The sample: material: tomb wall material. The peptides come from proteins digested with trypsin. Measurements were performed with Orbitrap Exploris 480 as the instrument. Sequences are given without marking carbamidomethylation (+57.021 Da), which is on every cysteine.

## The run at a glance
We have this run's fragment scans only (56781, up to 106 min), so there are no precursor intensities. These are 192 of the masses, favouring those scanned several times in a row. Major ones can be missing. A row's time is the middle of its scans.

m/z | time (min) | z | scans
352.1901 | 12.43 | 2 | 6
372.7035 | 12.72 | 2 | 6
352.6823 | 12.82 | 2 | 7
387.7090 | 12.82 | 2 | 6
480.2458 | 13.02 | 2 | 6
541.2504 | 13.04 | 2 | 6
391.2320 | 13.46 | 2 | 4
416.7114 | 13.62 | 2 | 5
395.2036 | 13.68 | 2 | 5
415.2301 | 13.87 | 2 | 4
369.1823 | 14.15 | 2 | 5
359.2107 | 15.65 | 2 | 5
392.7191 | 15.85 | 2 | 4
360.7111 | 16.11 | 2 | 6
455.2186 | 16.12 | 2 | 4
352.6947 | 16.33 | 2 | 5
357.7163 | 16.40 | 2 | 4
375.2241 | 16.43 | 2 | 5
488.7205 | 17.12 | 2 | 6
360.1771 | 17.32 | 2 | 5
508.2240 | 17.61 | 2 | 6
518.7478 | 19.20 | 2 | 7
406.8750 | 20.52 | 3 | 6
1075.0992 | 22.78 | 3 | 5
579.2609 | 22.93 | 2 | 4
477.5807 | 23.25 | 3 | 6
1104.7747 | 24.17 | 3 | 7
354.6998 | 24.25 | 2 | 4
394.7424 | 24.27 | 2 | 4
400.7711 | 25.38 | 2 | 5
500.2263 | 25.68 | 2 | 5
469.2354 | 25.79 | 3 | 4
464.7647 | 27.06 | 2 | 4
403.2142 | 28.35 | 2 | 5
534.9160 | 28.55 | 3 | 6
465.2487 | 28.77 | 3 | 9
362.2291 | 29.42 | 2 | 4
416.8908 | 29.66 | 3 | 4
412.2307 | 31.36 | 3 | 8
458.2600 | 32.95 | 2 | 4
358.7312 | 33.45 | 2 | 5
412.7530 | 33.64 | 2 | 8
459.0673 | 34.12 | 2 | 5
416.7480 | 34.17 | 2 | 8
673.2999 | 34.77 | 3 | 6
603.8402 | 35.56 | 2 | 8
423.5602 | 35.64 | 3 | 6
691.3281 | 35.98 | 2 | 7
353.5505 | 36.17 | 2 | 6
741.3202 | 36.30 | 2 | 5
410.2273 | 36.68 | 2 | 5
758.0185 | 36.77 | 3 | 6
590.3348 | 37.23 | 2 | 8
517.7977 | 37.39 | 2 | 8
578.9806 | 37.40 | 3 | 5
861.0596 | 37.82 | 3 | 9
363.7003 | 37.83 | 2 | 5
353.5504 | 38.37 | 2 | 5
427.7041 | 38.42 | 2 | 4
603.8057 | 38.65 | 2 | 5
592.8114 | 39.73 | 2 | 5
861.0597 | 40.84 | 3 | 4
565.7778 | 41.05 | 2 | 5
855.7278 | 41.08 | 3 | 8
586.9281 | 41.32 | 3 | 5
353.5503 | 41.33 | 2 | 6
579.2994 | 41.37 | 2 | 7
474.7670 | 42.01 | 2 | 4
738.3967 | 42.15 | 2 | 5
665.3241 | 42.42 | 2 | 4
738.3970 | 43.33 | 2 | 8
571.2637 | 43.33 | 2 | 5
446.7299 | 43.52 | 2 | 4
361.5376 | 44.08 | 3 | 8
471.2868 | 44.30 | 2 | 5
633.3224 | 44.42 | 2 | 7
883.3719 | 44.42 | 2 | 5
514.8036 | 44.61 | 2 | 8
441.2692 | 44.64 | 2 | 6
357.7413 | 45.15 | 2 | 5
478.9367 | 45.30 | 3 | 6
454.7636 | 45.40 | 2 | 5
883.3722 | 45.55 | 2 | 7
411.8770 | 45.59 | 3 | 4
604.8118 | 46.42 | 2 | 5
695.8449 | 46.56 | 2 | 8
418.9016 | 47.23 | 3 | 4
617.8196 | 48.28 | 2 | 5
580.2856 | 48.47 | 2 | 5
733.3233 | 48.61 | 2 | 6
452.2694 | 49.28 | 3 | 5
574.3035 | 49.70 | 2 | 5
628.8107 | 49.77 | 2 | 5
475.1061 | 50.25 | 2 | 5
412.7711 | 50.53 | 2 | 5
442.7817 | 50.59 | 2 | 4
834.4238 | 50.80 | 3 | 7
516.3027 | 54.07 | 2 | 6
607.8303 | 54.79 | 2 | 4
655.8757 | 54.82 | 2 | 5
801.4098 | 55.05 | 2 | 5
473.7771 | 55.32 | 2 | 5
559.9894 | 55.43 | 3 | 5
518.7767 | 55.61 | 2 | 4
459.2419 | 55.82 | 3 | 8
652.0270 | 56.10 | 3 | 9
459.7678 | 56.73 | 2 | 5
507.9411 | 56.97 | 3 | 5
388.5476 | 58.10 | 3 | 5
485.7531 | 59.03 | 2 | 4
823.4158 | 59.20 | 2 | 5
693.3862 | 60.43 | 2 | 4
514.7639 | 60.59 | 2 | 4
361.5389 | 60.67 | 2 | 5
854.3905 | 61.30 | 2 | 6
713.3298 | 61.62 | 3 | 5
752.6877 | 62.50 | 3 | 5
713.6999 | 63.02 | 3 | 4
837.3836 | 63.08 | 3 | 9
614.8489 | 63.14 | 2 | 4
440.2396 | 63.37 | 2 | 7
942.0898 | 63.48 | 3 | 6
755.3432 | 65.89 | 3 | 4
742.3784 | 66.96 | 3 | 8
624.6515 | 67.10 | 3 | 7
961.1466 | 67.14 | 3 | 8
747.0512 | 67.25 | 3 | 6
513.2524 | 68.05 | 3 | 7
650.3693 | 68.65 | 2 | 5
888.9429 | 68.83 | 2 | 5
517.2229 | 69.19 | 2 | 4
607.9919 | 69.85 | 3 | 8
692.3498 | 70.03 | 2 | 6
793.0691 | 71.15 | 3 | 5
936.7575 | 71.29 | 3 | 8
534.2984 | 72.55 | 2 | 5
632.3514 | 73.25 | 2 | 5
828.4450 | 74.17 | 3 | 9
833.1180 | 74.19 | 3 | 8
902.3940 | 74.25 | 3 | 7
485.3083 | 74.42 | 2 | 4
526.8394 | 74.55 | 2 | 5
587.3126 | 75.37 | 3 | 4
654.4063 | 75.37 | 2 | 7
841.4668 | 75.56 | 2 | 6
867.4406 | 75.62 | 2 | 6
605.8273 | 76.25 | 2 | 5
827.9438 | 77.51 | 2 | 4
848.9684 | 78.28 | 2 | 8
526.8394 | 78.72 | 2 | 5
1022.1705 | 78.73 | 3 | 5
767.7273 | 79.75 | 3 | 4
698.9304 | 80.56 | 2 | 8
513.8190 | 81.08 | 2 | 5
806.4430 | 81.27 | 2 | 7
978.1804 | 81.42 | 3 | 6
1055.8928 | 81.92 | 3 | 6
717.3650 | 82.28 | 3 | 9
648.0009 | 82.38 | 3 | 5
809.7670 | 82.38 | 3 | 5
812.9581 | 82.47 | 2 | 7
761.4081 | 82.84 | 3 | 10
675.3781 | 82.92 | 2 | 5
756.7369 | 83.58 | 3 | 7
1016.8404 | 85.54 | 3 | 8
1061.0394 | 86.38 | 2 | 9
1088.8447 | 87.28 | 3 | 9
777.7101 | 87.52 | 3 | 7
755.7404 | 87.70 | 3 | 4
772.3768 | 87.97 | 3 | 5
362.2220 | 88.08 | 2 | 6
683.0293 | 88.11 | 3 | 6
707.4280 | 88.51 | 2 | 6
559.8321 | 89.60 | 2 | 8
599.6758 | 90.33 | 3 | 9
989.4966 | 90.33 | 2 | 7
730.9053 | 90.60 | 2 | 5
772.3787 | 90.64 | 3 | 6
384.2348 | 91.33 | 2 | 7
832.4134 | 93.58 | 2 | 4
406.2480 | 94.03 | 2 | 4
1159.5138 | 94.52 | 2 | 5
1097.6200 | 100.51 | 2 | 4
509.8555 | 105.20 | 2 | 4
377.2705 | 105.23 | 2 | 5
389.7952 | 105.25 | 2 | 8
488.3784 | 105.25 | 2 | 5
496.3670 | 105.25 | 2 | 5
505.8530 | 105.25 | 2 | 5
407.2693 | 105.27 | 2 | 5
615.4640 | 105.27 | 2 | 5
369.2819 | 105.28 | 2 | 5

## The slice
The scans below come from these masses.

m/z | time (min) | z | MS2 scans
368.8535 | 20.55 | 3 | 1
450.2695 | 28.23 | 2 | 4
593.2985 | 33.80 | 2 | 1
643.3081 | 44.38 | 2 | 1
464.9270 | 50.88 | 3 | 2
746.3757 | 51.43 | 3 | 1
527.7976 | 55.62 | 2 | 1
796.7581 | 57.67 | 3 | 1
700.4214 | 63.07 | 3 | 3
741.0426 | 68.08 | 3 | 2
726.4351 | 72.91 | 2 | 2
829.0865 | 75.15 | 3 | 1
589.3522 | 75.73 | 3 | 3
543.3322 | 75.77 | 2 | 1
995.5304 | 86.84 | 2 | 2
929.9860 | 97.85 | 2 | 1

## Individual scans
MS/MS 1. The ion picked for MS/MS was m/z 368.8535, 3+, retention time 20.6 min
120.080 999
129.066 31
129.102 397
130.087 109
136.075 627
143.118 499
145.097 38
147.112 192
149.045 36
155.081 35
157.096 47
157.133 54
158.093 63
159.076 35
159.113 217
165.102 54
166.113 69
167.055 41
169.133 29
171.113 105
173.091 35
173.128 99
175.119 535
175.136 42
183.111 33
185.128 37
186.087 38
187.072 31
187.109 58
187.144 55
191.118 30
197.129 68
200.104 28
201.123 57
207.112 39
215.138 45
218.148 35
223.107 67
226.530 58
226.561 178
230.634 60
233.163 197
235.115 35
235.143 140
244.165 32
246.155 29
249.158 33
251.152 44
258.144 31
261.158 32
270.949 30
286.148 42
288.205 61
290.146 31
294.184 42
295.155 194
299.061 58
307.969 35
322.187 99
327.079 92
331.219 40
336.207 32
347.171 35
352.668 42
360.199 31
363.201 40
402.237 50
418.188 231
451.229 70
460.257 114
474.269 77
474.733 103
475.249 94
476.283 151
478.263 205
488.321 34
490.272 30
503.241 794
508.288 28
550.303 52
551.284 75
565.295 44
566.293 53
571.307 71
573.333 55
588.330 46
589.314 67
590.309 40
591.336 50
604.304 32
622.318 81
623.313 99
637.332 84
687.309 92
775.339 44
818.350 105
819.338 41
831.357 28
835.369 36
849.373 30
Peptide: VGIMDEERR (confident, 99%)
Peak annotations: y8²⁺ = 503.241, y1 = 175.119, a2 = 129.102, y6²⁺ = 418.188, y4²⁺ = 295.155, y3 = 460.257, y6-NH3 = 818.350, y7²⁺ = 474.733, y5-NH3 = 687.309, y2²⁺ = 166.113, y1-NH3 = 158.093, y3²⁺ = 230.634, b2 = 157.096, y5²⁺ = 352.668, y4-H2O²⁺ = 286.148, y2 = 331.219, y6 = 835.369

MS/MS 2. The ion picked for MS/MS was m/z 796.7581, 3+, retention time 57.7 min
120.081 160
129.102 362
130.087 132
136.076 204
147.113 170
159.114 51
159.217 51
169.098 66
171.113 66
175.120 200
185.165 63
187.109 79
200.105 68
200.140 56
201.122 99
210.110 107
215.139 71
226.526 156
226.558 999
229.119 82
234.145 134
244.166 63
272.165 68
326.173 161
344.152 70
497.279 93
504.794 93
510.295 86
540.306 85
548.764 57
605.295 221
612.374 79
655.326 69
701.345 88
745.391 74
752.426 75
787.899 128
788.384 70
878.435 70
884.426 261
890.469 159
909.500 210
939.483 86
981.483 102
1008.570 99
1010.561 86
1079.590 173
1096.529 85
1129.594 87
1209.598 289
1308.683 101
Peptide: IDDNGNRVPLDVAVGDKVIYSK isolated at M+1 (probable, 90%)
Peak annotations: y1-H2O = 129.102, b11 = 1209.598, b8 = 884.426, b11²⁺ = 605.295, y8 = 909.500, immonium Y = 136.076, y10 = 1079.590, y1 = 147.113, internal PLD = 326.173, y2 = 234.145, y1-NH3 = 130.087, b9 = 981.483, a2 = 201.122, y9 = 1008.570, y9²⁺ = 504.794, y4 = 510.295, b18²⁺ = 939.483, y10²⁺ = 540.306, b2 = 229.119, y14²⁺ = 752.426

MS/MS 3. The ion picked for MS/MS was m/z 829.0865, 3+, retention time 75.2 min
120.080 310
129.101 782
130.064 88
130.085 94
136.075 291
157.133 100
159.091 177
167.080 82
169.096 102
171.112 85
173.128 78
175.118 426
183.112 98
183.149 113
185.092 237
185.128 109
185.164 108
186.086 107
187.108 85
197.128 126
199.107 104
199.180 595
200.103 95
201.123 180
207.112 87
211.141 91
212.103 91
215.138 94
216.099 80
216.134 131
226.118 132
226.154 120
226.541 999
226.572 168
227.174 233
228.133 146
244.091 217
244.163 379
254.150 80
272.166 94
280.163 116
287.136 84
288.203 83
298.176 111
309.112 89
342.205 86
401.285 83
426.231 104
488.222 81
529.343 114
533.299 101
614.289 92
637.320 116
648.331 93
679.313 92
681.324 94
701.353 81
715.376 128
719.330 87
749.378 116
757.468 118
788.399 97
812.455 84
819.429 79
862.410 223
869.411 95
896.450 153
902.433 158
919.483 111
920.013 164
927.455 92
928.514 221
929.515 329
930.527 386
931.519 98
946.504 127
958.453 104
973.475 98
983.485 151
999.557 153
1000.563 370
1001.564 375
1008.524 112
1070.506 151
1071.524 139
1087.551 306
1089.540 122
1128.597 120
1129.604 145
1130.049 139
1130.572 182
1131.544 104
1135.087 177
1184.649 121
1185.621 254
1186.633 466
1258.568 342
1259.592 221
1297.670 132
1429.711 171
Peptide: IIPSIQGGTFNVGMSSFTDTKER (probable, 90%)
Peak annotations: a2 = 199.180, y1 = 175.118, y11 = 1258.568, immonium F = 120.080, b2 = 227.174, y7 = 896.450, y9 = 1070.506, y8 = 983.485, b11 M+1 = 1129.604, y21²⁺ = 1130.049, b11 = 1128.597, y6 = 749.378, y4 = 533.299, y5 = 648.331, y12²⁺ = 679.313, y2-NH3 = 287.136

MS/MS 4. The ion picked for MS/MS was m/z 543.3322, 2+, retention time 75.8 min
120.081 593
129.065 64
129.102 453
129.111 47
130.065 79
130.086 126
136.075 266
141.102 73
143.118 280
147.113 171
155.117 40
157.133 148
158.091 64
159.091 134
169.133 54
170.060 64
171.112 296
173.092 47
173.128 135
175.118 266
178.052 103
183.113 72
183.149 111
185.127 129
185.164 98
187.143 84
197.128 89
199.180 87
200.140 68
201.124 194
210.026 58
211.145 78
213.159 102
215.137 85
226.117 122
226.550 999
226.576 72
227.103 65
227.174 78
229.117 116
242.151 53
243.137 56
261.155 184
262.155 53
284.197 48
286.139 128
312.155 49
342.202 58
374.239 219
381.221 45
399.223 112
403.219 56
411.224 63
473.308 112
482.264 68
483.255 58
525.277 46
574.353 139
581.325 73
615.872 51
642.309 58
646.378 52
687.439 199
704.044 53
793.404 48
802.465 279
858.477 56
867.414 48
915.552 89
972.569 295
Peptide: LGLDLTVLNK (confident, 99%)
Peak annotations: y1-H2O = 129.102, b2 = 171.112, y9 = 972.569, a2 = 143.118, y7 = 802.465, y3 = 374.239, y6 = 687.439, y2 = 261.155, y1 = 147.113, y5 = 574.353, internal GLD = 286.139, y1-NH3 = 130.086, y4 = 473.308, b4 = 399.223, y8 = 915.552, internal LDL = 342.202, b3 = 284.197

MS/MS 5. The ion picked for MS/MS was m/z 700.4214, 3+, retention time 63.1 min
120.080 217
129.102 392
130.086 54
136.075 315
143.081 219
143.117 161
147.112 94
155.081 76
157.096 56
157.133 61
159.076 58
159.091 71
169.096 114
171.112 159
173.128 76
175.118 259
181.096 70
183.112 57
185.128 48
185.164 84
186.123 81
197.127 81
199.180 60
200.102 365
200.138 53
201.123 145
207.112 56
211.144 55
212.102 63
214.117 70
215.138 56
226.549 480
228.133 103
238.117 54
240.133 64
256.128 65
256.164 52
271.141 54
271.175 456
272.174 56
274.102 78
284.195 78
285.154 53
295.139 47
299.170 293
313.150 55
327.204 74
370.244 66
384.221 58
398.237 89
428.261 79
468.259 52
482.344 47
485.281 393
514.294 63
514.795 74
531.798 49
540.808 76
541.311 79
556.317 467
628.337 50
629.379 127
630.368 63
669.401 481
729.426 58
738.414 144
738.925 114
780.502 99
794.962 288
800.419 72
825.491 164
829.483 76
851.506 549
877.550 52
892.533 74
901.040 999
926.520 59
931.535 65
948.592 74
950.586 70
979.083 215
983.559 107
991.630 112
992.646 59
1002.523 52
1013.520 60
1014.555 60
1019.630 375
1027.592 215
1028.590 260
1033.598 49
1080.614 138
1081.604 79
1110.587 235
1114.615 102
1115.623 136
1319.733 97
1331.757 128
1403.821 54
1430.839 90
Peptide: AAGVVLLRPAAPGTGVIAGGPVR (confident, 99%)
Peak annotations: y19²⁺ = 901.040, y18²⁺ = 851.506, y7 = 669.401, y6 = 556.317, a4 = 271.175, y5 = 485.281, internal GV-CO = 129.102, b11 = 1019.630, b3 = 200.102, b4 = 299.170, y17²⁺ = 794.962, y1 = 175.118, b2 = 143.081, y21²⁺ = 979.083, y9 = 825.491, y16²⁺ = 738.414, y12 = 1080.614, internal PA = 169.096, a11 = 991.630, y11 = 983.559, internal AGV = 228.133, b8 = 780.502, y15 = 1319.733, b16 = 1430.839, b5 = 398.237, internal PV = 197.127, y3²⁺ = 186.123, y4 = 428.261, y12²⁺ M+1 = 541.311, internal VIA = 284.195, y12²⁺ = 540.808, internal PG = 155.081, y19-NH3²⁺ = 892.533, b10 = 948.592, a5 = 370.244, internal PGT = 256.128, internal PAA = 240.133, internal GGP = 212.102, internal IA-CO = 157.133, internal GT = 159.076, internal GV = 157.096, internal PGTG = 313.150, internal PGT-H2O = 238.117, b9 = 877.550, y5-NH3 = 468.259, internal GVV = 256.164, y12-H2O²⁺ = 531.798, internal IA = 185.128, internal VLLR = 482.344

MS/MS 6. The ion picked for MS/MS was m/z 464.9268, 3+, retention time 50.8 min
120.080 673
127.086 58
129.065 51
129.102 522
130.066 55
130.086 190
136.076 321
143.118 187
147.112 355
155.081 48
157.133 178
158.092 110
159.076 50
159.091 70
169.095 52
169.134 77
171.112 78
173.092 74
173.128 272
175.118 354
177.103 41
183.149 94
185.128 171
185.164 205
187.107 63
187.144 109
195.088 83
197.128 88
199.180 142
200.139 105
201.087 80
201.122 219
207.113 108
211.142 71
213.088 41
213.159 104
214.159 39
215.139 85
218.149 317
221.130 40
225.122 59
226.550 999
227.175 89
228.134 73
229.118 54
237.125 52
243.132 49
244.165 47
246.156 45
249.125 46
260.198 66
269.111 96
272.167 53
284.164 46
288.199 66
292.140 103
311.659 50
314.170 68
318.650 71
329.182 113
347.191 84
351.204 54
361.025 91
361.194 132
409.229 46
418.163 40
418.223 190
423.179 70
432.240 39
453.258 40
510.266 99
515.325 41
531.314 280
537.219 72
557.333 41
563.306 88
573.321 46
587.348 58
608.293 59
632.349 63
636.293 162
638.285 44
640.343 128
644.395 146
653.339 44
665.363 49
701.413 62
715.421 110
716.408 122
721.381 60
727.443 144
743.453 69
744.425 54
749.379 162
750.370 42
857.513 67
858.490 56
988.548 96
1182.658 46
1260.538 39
Peptide: LPGHMNVLLAEAK (confident, 99%)
Peak annotations: y1-H2O = 129.102, y1 = 147.112, y2 = 218.149, y5 = 531.314, y2-NH3 = 201.122, y1-NH3 = 130.086, y4 = 418.223, internal PGHMNV = 636.293, b7 = 749.379, y6 = 644.395, y12²⁺ = 640.343, y3-H2O = 329.182, y2-H2O = 200.139, internal PGH = 292.140, y9 = 988.548, a2 = 183.149, y10²⁺ = 563.306, y3 = 347.191, internal PGHMN = 537.219, b2 = 211.142, internal PGHM = 423.179, internal LAE = 314.170, y8 = 857.513, a7 = 721.381

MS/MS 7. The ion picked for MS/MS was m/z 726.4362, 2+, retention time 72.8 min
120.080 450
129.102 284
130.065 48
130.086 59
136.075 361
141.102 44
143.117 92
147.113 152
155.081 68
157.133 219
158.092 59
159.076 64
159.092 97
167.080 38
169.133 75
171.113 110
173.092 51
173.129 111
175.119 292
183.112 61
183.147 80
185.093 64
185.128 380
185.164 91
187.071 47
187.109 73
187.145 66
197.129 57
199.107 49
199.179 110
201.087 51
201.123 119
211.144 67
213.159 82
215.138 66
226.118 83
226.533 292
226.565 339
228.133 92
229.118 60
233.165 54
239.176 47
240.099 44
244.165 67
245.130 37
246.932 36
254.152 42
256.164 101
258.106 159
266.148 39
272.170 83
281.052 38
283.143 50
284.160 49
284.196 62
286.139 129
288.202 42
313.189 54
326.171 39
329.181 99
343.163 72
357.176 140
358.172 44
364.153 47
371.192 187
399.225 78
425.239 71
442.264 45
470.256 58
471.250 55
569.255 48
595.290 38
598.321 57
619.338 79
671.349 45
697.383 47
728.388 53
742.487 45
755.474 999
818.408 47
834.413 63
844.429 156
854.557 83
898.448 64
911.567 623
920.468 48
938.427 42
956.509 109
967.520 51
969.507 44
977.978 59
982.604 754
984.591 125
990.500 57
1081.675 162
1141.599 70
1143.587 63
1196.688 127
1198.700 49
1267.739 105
Peptide: LAADVAGVPTVIIGR (confident, 99%)
Peak annotations: y7 = 755.474, y10 = 982.604, y9 = 911.567, b2 = 185.128, y1 = 175.119, a2 = 157.133, b4 = 371.192, y11 = 1081.675, internal AAD = 258.106, internal AADV = 357.176, internal ADV = 286.139, y12 = 1196.688, y13 = 1267.739, b3 = 256.164, internal VAG = 228.133, y8 = 854.557, internal DVAG = 343.163, internal IIG = 284.196, y1-NH3 = 158.092, b5 = 470.256, b7 = 598.321, b8 = 697.383, a5 = 442.264

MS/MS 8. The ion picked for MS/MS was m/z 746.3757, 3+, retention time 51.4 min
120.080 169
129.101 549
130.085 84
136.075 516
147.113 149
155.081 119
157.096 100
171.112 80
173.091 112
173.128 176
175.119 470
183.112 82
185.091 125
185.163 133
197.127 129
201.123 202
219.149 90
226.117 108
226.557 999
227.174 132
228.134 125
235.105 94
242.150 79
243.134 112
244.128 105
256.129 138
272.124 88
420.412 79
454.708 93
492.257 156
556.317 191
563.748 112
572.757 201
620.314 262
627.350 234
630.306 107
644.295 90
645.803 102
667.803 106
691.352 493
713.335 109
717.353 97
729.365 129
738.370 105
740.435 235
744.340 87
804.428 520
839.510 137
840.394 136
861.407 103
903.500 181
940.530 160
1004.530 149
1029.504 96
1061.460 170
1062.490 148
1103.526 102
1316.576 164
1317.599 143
Peptide: KTDDVAGDGTTTATVLAQAM(ox)VR (probable, 90%)
Peak annotations: y7 = 804.428, y6 = 691.352, y1 = 175.119, y5 = 620.314, y7-CH4SO = 740.435, y6-CH4SO = 627.350, b12-H2O²⁺ = 572.757, y5-CH4SO = 556.317, y8 = 903.500, b11 = 1061.460, y4 = 492.257, y8-CH4SO = 839.510, internal VAG = 228.134, b3²⁺ = 173.091, b6 = 630.306, b14²⁺ = 667.803

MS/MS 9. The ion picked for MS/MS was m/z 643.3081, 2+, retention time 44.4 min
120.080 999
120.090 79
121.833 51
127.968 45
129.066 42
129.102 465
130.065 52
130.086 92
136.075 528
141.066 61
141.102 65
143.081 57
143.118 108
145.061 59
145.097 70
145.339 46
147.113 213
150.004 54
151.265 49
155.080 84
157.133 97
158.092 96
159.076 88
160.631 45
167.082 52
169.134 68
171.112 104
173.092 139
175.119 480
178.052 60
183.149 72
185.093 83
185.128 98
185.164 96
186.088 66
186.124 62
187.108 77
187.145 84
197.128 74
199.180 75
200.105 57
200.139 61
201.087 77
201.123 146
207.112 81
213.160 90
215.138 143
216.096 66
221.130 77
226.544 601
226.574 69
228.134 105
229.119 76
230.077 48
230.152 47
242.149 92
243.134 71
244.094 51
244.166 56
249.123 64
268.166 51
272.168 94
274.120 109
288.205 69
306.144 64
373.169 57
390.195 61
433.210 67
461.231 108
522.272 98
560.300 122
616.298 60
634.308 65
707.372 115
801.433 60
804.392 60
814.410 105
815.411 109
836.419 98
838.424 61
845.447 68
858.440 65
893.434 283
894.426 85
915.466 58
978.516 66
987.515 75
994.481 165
Peptide: GSFTGEFVANEK (confident, 99%)
Peak annotations: immonium F = 120.080, y1-H2O = 129.102, y8 = 893.434, y1 = 147.113, y9 = 994.481, y5 = 560.300, y6 = 707.372, b3-H2O = 274.120, y4 = 461.231, y7 = 836.419, y1-NH3 = 130.086, internal GEFV = 433.210, p-H2O²⁺ = 634.308, internal FTG = 306.144, y3 = 390.195, b2 = 145.061, y3-NH3 = 373.169

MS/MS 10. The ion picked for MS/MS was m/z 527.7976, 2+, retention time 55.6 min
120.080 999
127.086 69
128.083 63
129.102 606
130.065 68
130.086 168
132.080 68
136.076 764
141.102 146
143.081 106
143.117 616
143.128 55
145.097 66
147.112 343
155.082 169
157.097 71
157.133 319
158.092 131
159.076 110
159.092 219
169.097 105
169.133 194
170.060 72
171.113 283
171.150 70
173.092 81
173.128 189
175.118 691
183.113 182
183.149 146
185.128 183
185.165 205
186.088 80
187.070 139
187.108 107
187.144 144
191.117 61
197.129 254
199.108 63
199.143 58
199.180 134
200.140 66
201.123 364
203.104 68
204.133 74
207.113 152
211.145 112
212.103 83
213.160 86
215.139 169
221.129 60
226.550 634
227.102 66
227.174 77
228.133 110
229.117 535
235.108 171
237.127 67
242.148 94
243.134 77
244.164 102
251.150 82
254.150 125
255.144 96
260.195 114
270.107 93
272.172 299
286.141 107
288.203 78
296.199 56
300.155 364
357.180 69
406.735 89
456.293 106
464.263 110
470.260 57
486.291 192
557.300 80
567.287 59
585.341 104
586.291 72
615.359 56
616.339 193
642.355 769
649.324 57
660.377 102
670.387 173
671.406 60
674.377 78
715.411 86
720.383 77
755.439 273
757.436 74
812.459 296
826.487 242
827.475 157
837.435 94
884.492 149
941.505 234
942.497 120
Peptide: LDALGEALPR (confident, 99%)
Peak annotations: y6 = 642.355, y1 = 175.118, b2 = 229.117, a2 = 201.123, b3 = 300.155, y2 = 272.172, y7 = 755.439, y8 = 826.487, y9 = 941.505, y1-NH3 = 158.092, y4 = 456.293, y5 = 585.341, y2-NH3 = 255.144, internal ALG = 242.148, b5 = 470.260

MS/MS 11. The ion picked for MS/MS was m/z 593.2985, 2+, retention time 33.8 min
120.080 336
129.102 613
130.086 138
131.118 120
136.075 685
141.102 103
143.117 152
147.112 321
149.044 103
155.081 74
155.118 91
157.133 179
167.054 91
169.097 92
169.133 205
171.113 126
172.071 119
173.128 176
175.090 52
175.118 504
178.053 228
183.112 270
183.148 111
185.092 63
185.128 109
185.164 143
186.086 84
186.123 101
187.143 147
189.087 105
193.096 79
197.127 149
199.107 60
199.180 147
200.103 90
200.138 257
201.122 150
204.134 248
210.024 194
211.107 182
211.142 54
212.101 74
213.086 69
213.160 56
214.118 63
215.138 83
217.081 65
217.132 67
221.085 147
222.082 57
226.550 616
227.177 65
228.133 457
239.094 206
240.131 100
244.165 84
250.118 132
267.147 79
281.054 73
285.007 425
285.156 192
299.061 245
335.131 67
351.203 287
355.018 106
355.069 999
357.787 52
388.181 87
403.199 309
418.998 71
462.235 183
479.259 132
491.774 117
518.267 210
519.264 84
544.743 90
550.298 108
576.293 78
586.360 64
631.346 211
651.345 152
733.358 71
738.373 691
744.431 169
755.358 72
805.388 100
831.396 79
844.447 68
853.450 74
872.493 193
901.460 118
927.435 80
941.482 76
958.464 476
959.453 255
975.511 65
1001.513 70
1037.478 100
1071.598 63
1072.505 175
Peptide: LNGYSTAQFGK (confident, 99%)
Peak annotations: y7 = 738.373, immonium Y = 136.075, y1-H2O = 129.102, y9 = 958.464, b2 = 228.133, immonium F = 120.080, y1 = 147.112, y3 = 351.203, a2 = 200.138, y2 = 204.134, b3 = 285.156, y4-NH3 = 462.235, b2-NH3 = 211.107, y10 = 1072.505, y6 = 651.345, y1-NH3 = 130.086, y4 = 479.259, y5 = 550.298, y2-H2O = 186.123, internal STAQ = 388.181, b3-H2O = 267.147

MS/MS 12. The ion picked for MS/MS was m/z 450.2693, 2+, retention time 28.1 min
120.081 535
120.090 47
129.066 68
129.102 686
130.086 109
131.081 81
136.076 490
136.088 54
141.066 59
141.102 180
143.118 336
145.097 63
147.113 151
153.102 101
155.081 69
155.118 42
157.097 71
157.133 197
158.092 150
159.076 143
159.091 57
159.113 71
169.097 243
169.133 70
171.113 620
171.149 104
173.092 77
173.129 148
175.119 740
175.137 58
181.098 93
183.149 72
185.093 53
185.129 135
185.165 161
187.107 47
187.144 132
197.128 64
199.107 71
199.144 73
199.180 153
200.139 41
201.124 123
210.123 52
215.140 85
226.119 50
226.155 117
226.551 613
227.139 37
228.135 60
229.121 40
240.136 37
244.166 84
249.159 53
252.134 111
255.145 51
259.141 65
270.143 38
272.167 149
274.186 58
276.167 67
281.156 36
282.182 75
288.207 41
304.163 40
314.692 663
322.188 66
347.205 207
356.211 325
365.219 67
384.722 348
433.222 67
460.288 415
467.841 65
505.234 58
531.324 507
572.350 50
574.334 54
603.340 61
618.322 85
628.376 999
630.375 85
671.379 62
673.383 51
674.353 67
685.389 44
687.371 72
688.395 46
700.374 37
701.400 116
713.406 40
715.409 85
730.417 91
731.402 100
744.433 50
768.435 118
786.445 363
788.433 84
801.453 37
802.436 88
Peptide: IGTPALATR (confident, 99%)
Peak annotations: y6 = 628.376, y1 = 175.119, y6²⁺ = 314.692, b2 = 171.113, y5 = 531.324, y4 = 460.288, y8 = 786.445, y8-H2O²⁺ = 384.722, a2 = 143.118, y7-H2O²⁺ = 356.211, internal PA = 169.097, y3 = 347.205, internal AL-CO = 157.133, internal PA-CO = 141.102, y1-NH3 = 158.092, internal GT = 159.076, internal AL = 185.129, y8-H2O = 768.435, internal TPA-H2O = 252.134, b2-H2O = 153.102, internal TP-H2O = 181.098, a3 = 244.166, internal GT-CO = 131.081, internal AT = 173.092, internal PAL = 282.182, internal TP = 199.107, internal AT-H2O = 155.081, y7²⁺ = 365.219, y2 = 276.167, y2-NH3 = 259.141, internal AT-CO = 145.097, internal GT-H2O = 141.066, internal TPA = 270.143

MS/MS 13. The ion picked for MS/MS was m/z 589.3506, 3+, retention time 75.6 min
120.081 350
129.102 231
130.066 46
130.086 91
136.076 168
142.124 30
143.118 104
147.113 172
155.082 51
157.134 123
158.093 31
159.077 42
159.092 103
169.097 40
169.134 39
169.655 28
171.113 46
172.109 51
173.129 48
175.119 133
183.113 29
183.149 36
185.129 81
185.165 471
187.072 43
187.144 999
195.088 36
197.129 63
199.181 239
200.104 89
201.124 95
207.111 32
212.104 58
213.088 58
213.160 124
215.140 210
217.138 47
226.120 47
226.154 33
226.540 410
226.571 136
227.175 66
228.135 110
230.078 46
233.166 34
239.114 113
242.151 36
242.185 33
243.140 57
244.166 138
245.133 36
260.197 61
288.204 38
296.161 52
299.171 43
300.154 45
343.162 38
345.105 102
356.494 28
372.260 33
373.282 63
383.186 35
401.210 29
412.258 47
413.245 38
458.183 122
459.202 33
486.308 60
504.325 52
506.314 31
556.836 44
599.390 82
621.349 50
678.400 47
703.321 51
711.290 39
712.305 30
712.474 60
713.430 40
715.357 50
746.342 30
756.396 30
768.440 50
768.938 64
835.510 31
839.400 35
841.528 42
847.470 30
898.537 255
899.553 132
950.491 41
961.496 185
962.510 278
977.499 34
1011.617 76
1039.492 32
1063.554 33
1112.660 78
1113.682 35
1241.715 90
Peptide: IVQAIETLGEIINKPK (confident, 99%)
Peak annotations: a2 = 185.165, y8 = 898.537, y1-H2O = 129.102, y1 = 147.113, y2 = 244.166, b2 = 213.160, y1-NH3 = 130.086, y11 = 1241.715, y5 = 599.390, y10 = 1112.660, y9 = 1011.617, y14-NH3²⁺ = 768.938, y4 = 486.308, y6 = 712.474, y14-H2O²⁺ = 768.440, y11²⁺ = 621.349, b4 = 412.258, internal LGE = 300.154, y10²⁺ = 556.836, internal VQA = 299.171, y7 = 841.528, y13²⁺ = 713.430, y3 = 372.260, y2-H2O = 226.154, y9²⁺ = 506.314

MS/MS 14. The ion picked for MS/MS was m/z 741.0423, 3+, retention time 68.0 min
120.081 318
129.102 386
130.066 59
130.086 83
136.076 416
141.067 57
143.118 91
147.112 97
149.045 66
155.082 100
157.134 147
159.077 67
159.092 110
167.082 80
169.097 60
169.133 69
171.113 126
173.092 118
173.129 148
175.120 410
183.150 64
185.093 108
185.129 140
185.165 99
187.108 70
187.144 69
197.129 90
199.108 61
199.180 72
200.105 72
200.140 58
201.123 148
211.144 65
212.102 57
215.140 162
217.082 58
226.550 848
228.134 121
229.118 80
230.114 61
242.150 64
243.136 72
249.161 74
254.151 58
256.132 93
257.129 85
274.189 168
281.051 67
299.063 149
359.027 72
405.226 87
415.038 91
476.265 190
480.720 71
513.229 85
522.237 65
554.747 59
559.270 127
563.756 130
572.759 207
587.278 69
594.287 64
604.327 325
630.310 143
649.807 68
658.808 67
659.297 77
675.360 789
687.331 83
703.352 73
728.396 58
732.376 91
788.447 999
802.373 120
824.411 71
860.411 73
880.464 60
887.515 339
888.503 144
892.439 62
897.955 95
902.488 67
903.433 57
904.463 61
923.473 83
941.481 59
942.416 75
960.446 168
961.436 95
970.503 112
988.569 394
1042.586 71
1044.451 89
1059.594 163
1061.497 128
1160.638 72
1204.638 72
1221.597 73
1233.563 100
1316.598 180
Relative to scan 8, this peptide measures about 16.00 Da lighter. The peaks in common include that scan's b3²⁺, b6 and y1. Shifted by that mass: scan 8's y4 to 476.265, y5 to 604.327, y6 to 675.360, y7 to 788.447, y8 to 887.515.
Peptide: KTDDVAGDGTTTATVLAQAMVR (confident, 99%)
Peak annotations: y7 = 788.447, y6 = 675.360, y1 = 175.120, y9 = 988.569, y8 = 887.515, y5 = 604.327, b12-H2O²⁺ = 572.759, y4 = 476.265, b14-H2O = 1316.598, b10 = 960.446, y2 = 274.189, y10 = 1059.594, internal TV = 201.123, internal TV-CO = 173.129, internal LA-CO = 157.134, b6 = 630.310, internal LA = 185.129, b5 = 559.270, internal VA = 171.113, internal VAG = 228.134, b8 = 802.373, b3²⁺ = 173.092, b13 = 1233.563, internal VA-CO = 143.118, b11-NH3 = 1044.451, y3 = 405.226, b7 = 687.331, b14-NH3²⁺ = 659.297, b10-H2O = 942.416, internal AQ = 200.105, y11 = 1160.638, y10-NH3 = 1042.586, b10²⁺ = 480.720, b14-H2O²⁺ = 658.808, internal GT = 159.077, b11-H2O²⁺ = 522.237, internal TD = 217.082, internal GT-H2O = 141.067

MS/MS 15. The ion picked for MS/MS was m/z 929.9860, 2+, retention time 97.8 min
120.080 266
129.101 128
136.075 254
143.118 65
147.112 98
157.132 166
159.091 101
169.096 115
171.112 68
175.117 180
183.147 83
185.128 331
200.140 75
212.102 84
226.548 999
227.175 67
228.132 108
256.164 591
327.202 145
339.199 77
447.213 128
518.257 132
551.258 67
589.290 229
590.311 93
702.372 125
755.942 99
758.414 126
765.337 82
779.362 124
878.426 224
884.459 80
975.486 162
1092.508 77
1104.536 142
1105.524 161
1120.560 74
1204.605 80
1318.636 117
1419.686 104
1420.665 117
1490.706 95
Peptide: ALALATDVESWIAAGGGEK (confident, 99%)
Peak annotations: b3 = 256.164, b2 = 185.128, y7 = 589.290, a2 = 157.132, y10 = 975.486, y11 = 1104.536, y6 = 518.257, y1-H2O = 129.101, y5 = 447.213, y8 = 702.372, y13 = 1318.636, y14 = 1419.686, immonium W = 159.091, y1 = 147.112, y15 = 1490.706, b9 = 884.459

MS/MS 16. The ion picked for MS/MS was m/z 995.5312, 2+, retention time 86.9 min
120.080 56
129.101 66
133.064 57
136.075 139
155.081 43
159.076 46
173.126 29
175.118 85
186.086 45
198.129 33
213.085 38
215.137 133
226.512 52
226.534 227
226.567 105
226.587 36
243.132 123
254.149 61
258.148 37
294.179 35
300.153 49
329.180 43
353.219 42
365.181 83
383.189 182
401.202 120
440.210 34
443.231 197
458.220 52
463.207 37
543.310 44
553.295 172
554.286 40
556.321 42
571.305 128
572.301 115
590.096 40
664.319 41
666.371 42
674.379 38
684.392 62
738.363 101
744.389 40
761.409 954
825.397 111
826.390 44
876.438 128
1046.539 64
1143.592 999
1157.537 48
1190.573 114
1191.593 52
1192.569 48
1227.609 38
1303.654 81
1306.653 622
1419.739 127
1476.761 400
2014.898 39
Peptide: EIASLGIYPAVDPLTSTSR (confident, 99%)
Peak annotations: y11 = 1143.592, y7 = 761.409, y12 = 1306.653, y14 = 1476.761, b4-H2O = 383.189, b6-H2O = 553.295, immonium Y = 136.075, a2 = 215.137, y8 = 876.438, b6 = 571.305, y13 = 1419.739, b2 = 243.132, b4 = 401.202, y11²⁺ = 572.301, y1 = 175.118, y10 = 1046.539, b7 = 684.392, internal AS = 159.076, a6 = 543.310, internal ASLG = 329.180, b7-H2O = 666.371, y7-NH3 = 744.389, internal DP = 213.085

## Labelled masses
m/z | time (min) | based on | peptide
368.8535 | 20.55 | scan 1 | VGIMDEERR
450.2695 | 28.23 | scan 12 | IGTPALATR
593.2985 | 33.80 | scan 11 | LNGYSTAQFGK
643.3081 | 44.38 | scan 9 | GSFTGEFVANEK
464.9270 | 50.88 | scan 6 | LPGHMNVLLAEAK
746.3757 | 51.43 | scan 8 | KTDDVAGDGTTTATVLAQAM(ox)VR
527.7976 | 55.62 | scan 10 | LDALGEALPR
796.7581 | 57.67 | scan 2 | IDDNGNRVPLDVAVGDKVIYSK isolated at M+1
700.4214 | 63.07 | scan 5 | AAGVVLLRPAAPGTGVIAGGPVR
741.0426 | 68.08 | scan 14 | KTDDVAGDGTTTATVLAQAMVR
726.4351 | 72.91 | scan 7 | LAADVAGVPTVIIGR
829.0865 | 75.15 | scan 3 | IIPSIQGGTFNVGMSSFTDTKER
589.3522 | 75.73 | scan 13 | IVQAIETLGEIINKPK
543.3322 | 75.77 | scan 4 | LGLDLTVLNK
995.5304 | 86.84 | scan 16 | EIASLGIYPAVDPLTSTSR
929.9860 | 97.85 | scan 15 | ALALATDVESWIAAGGGEK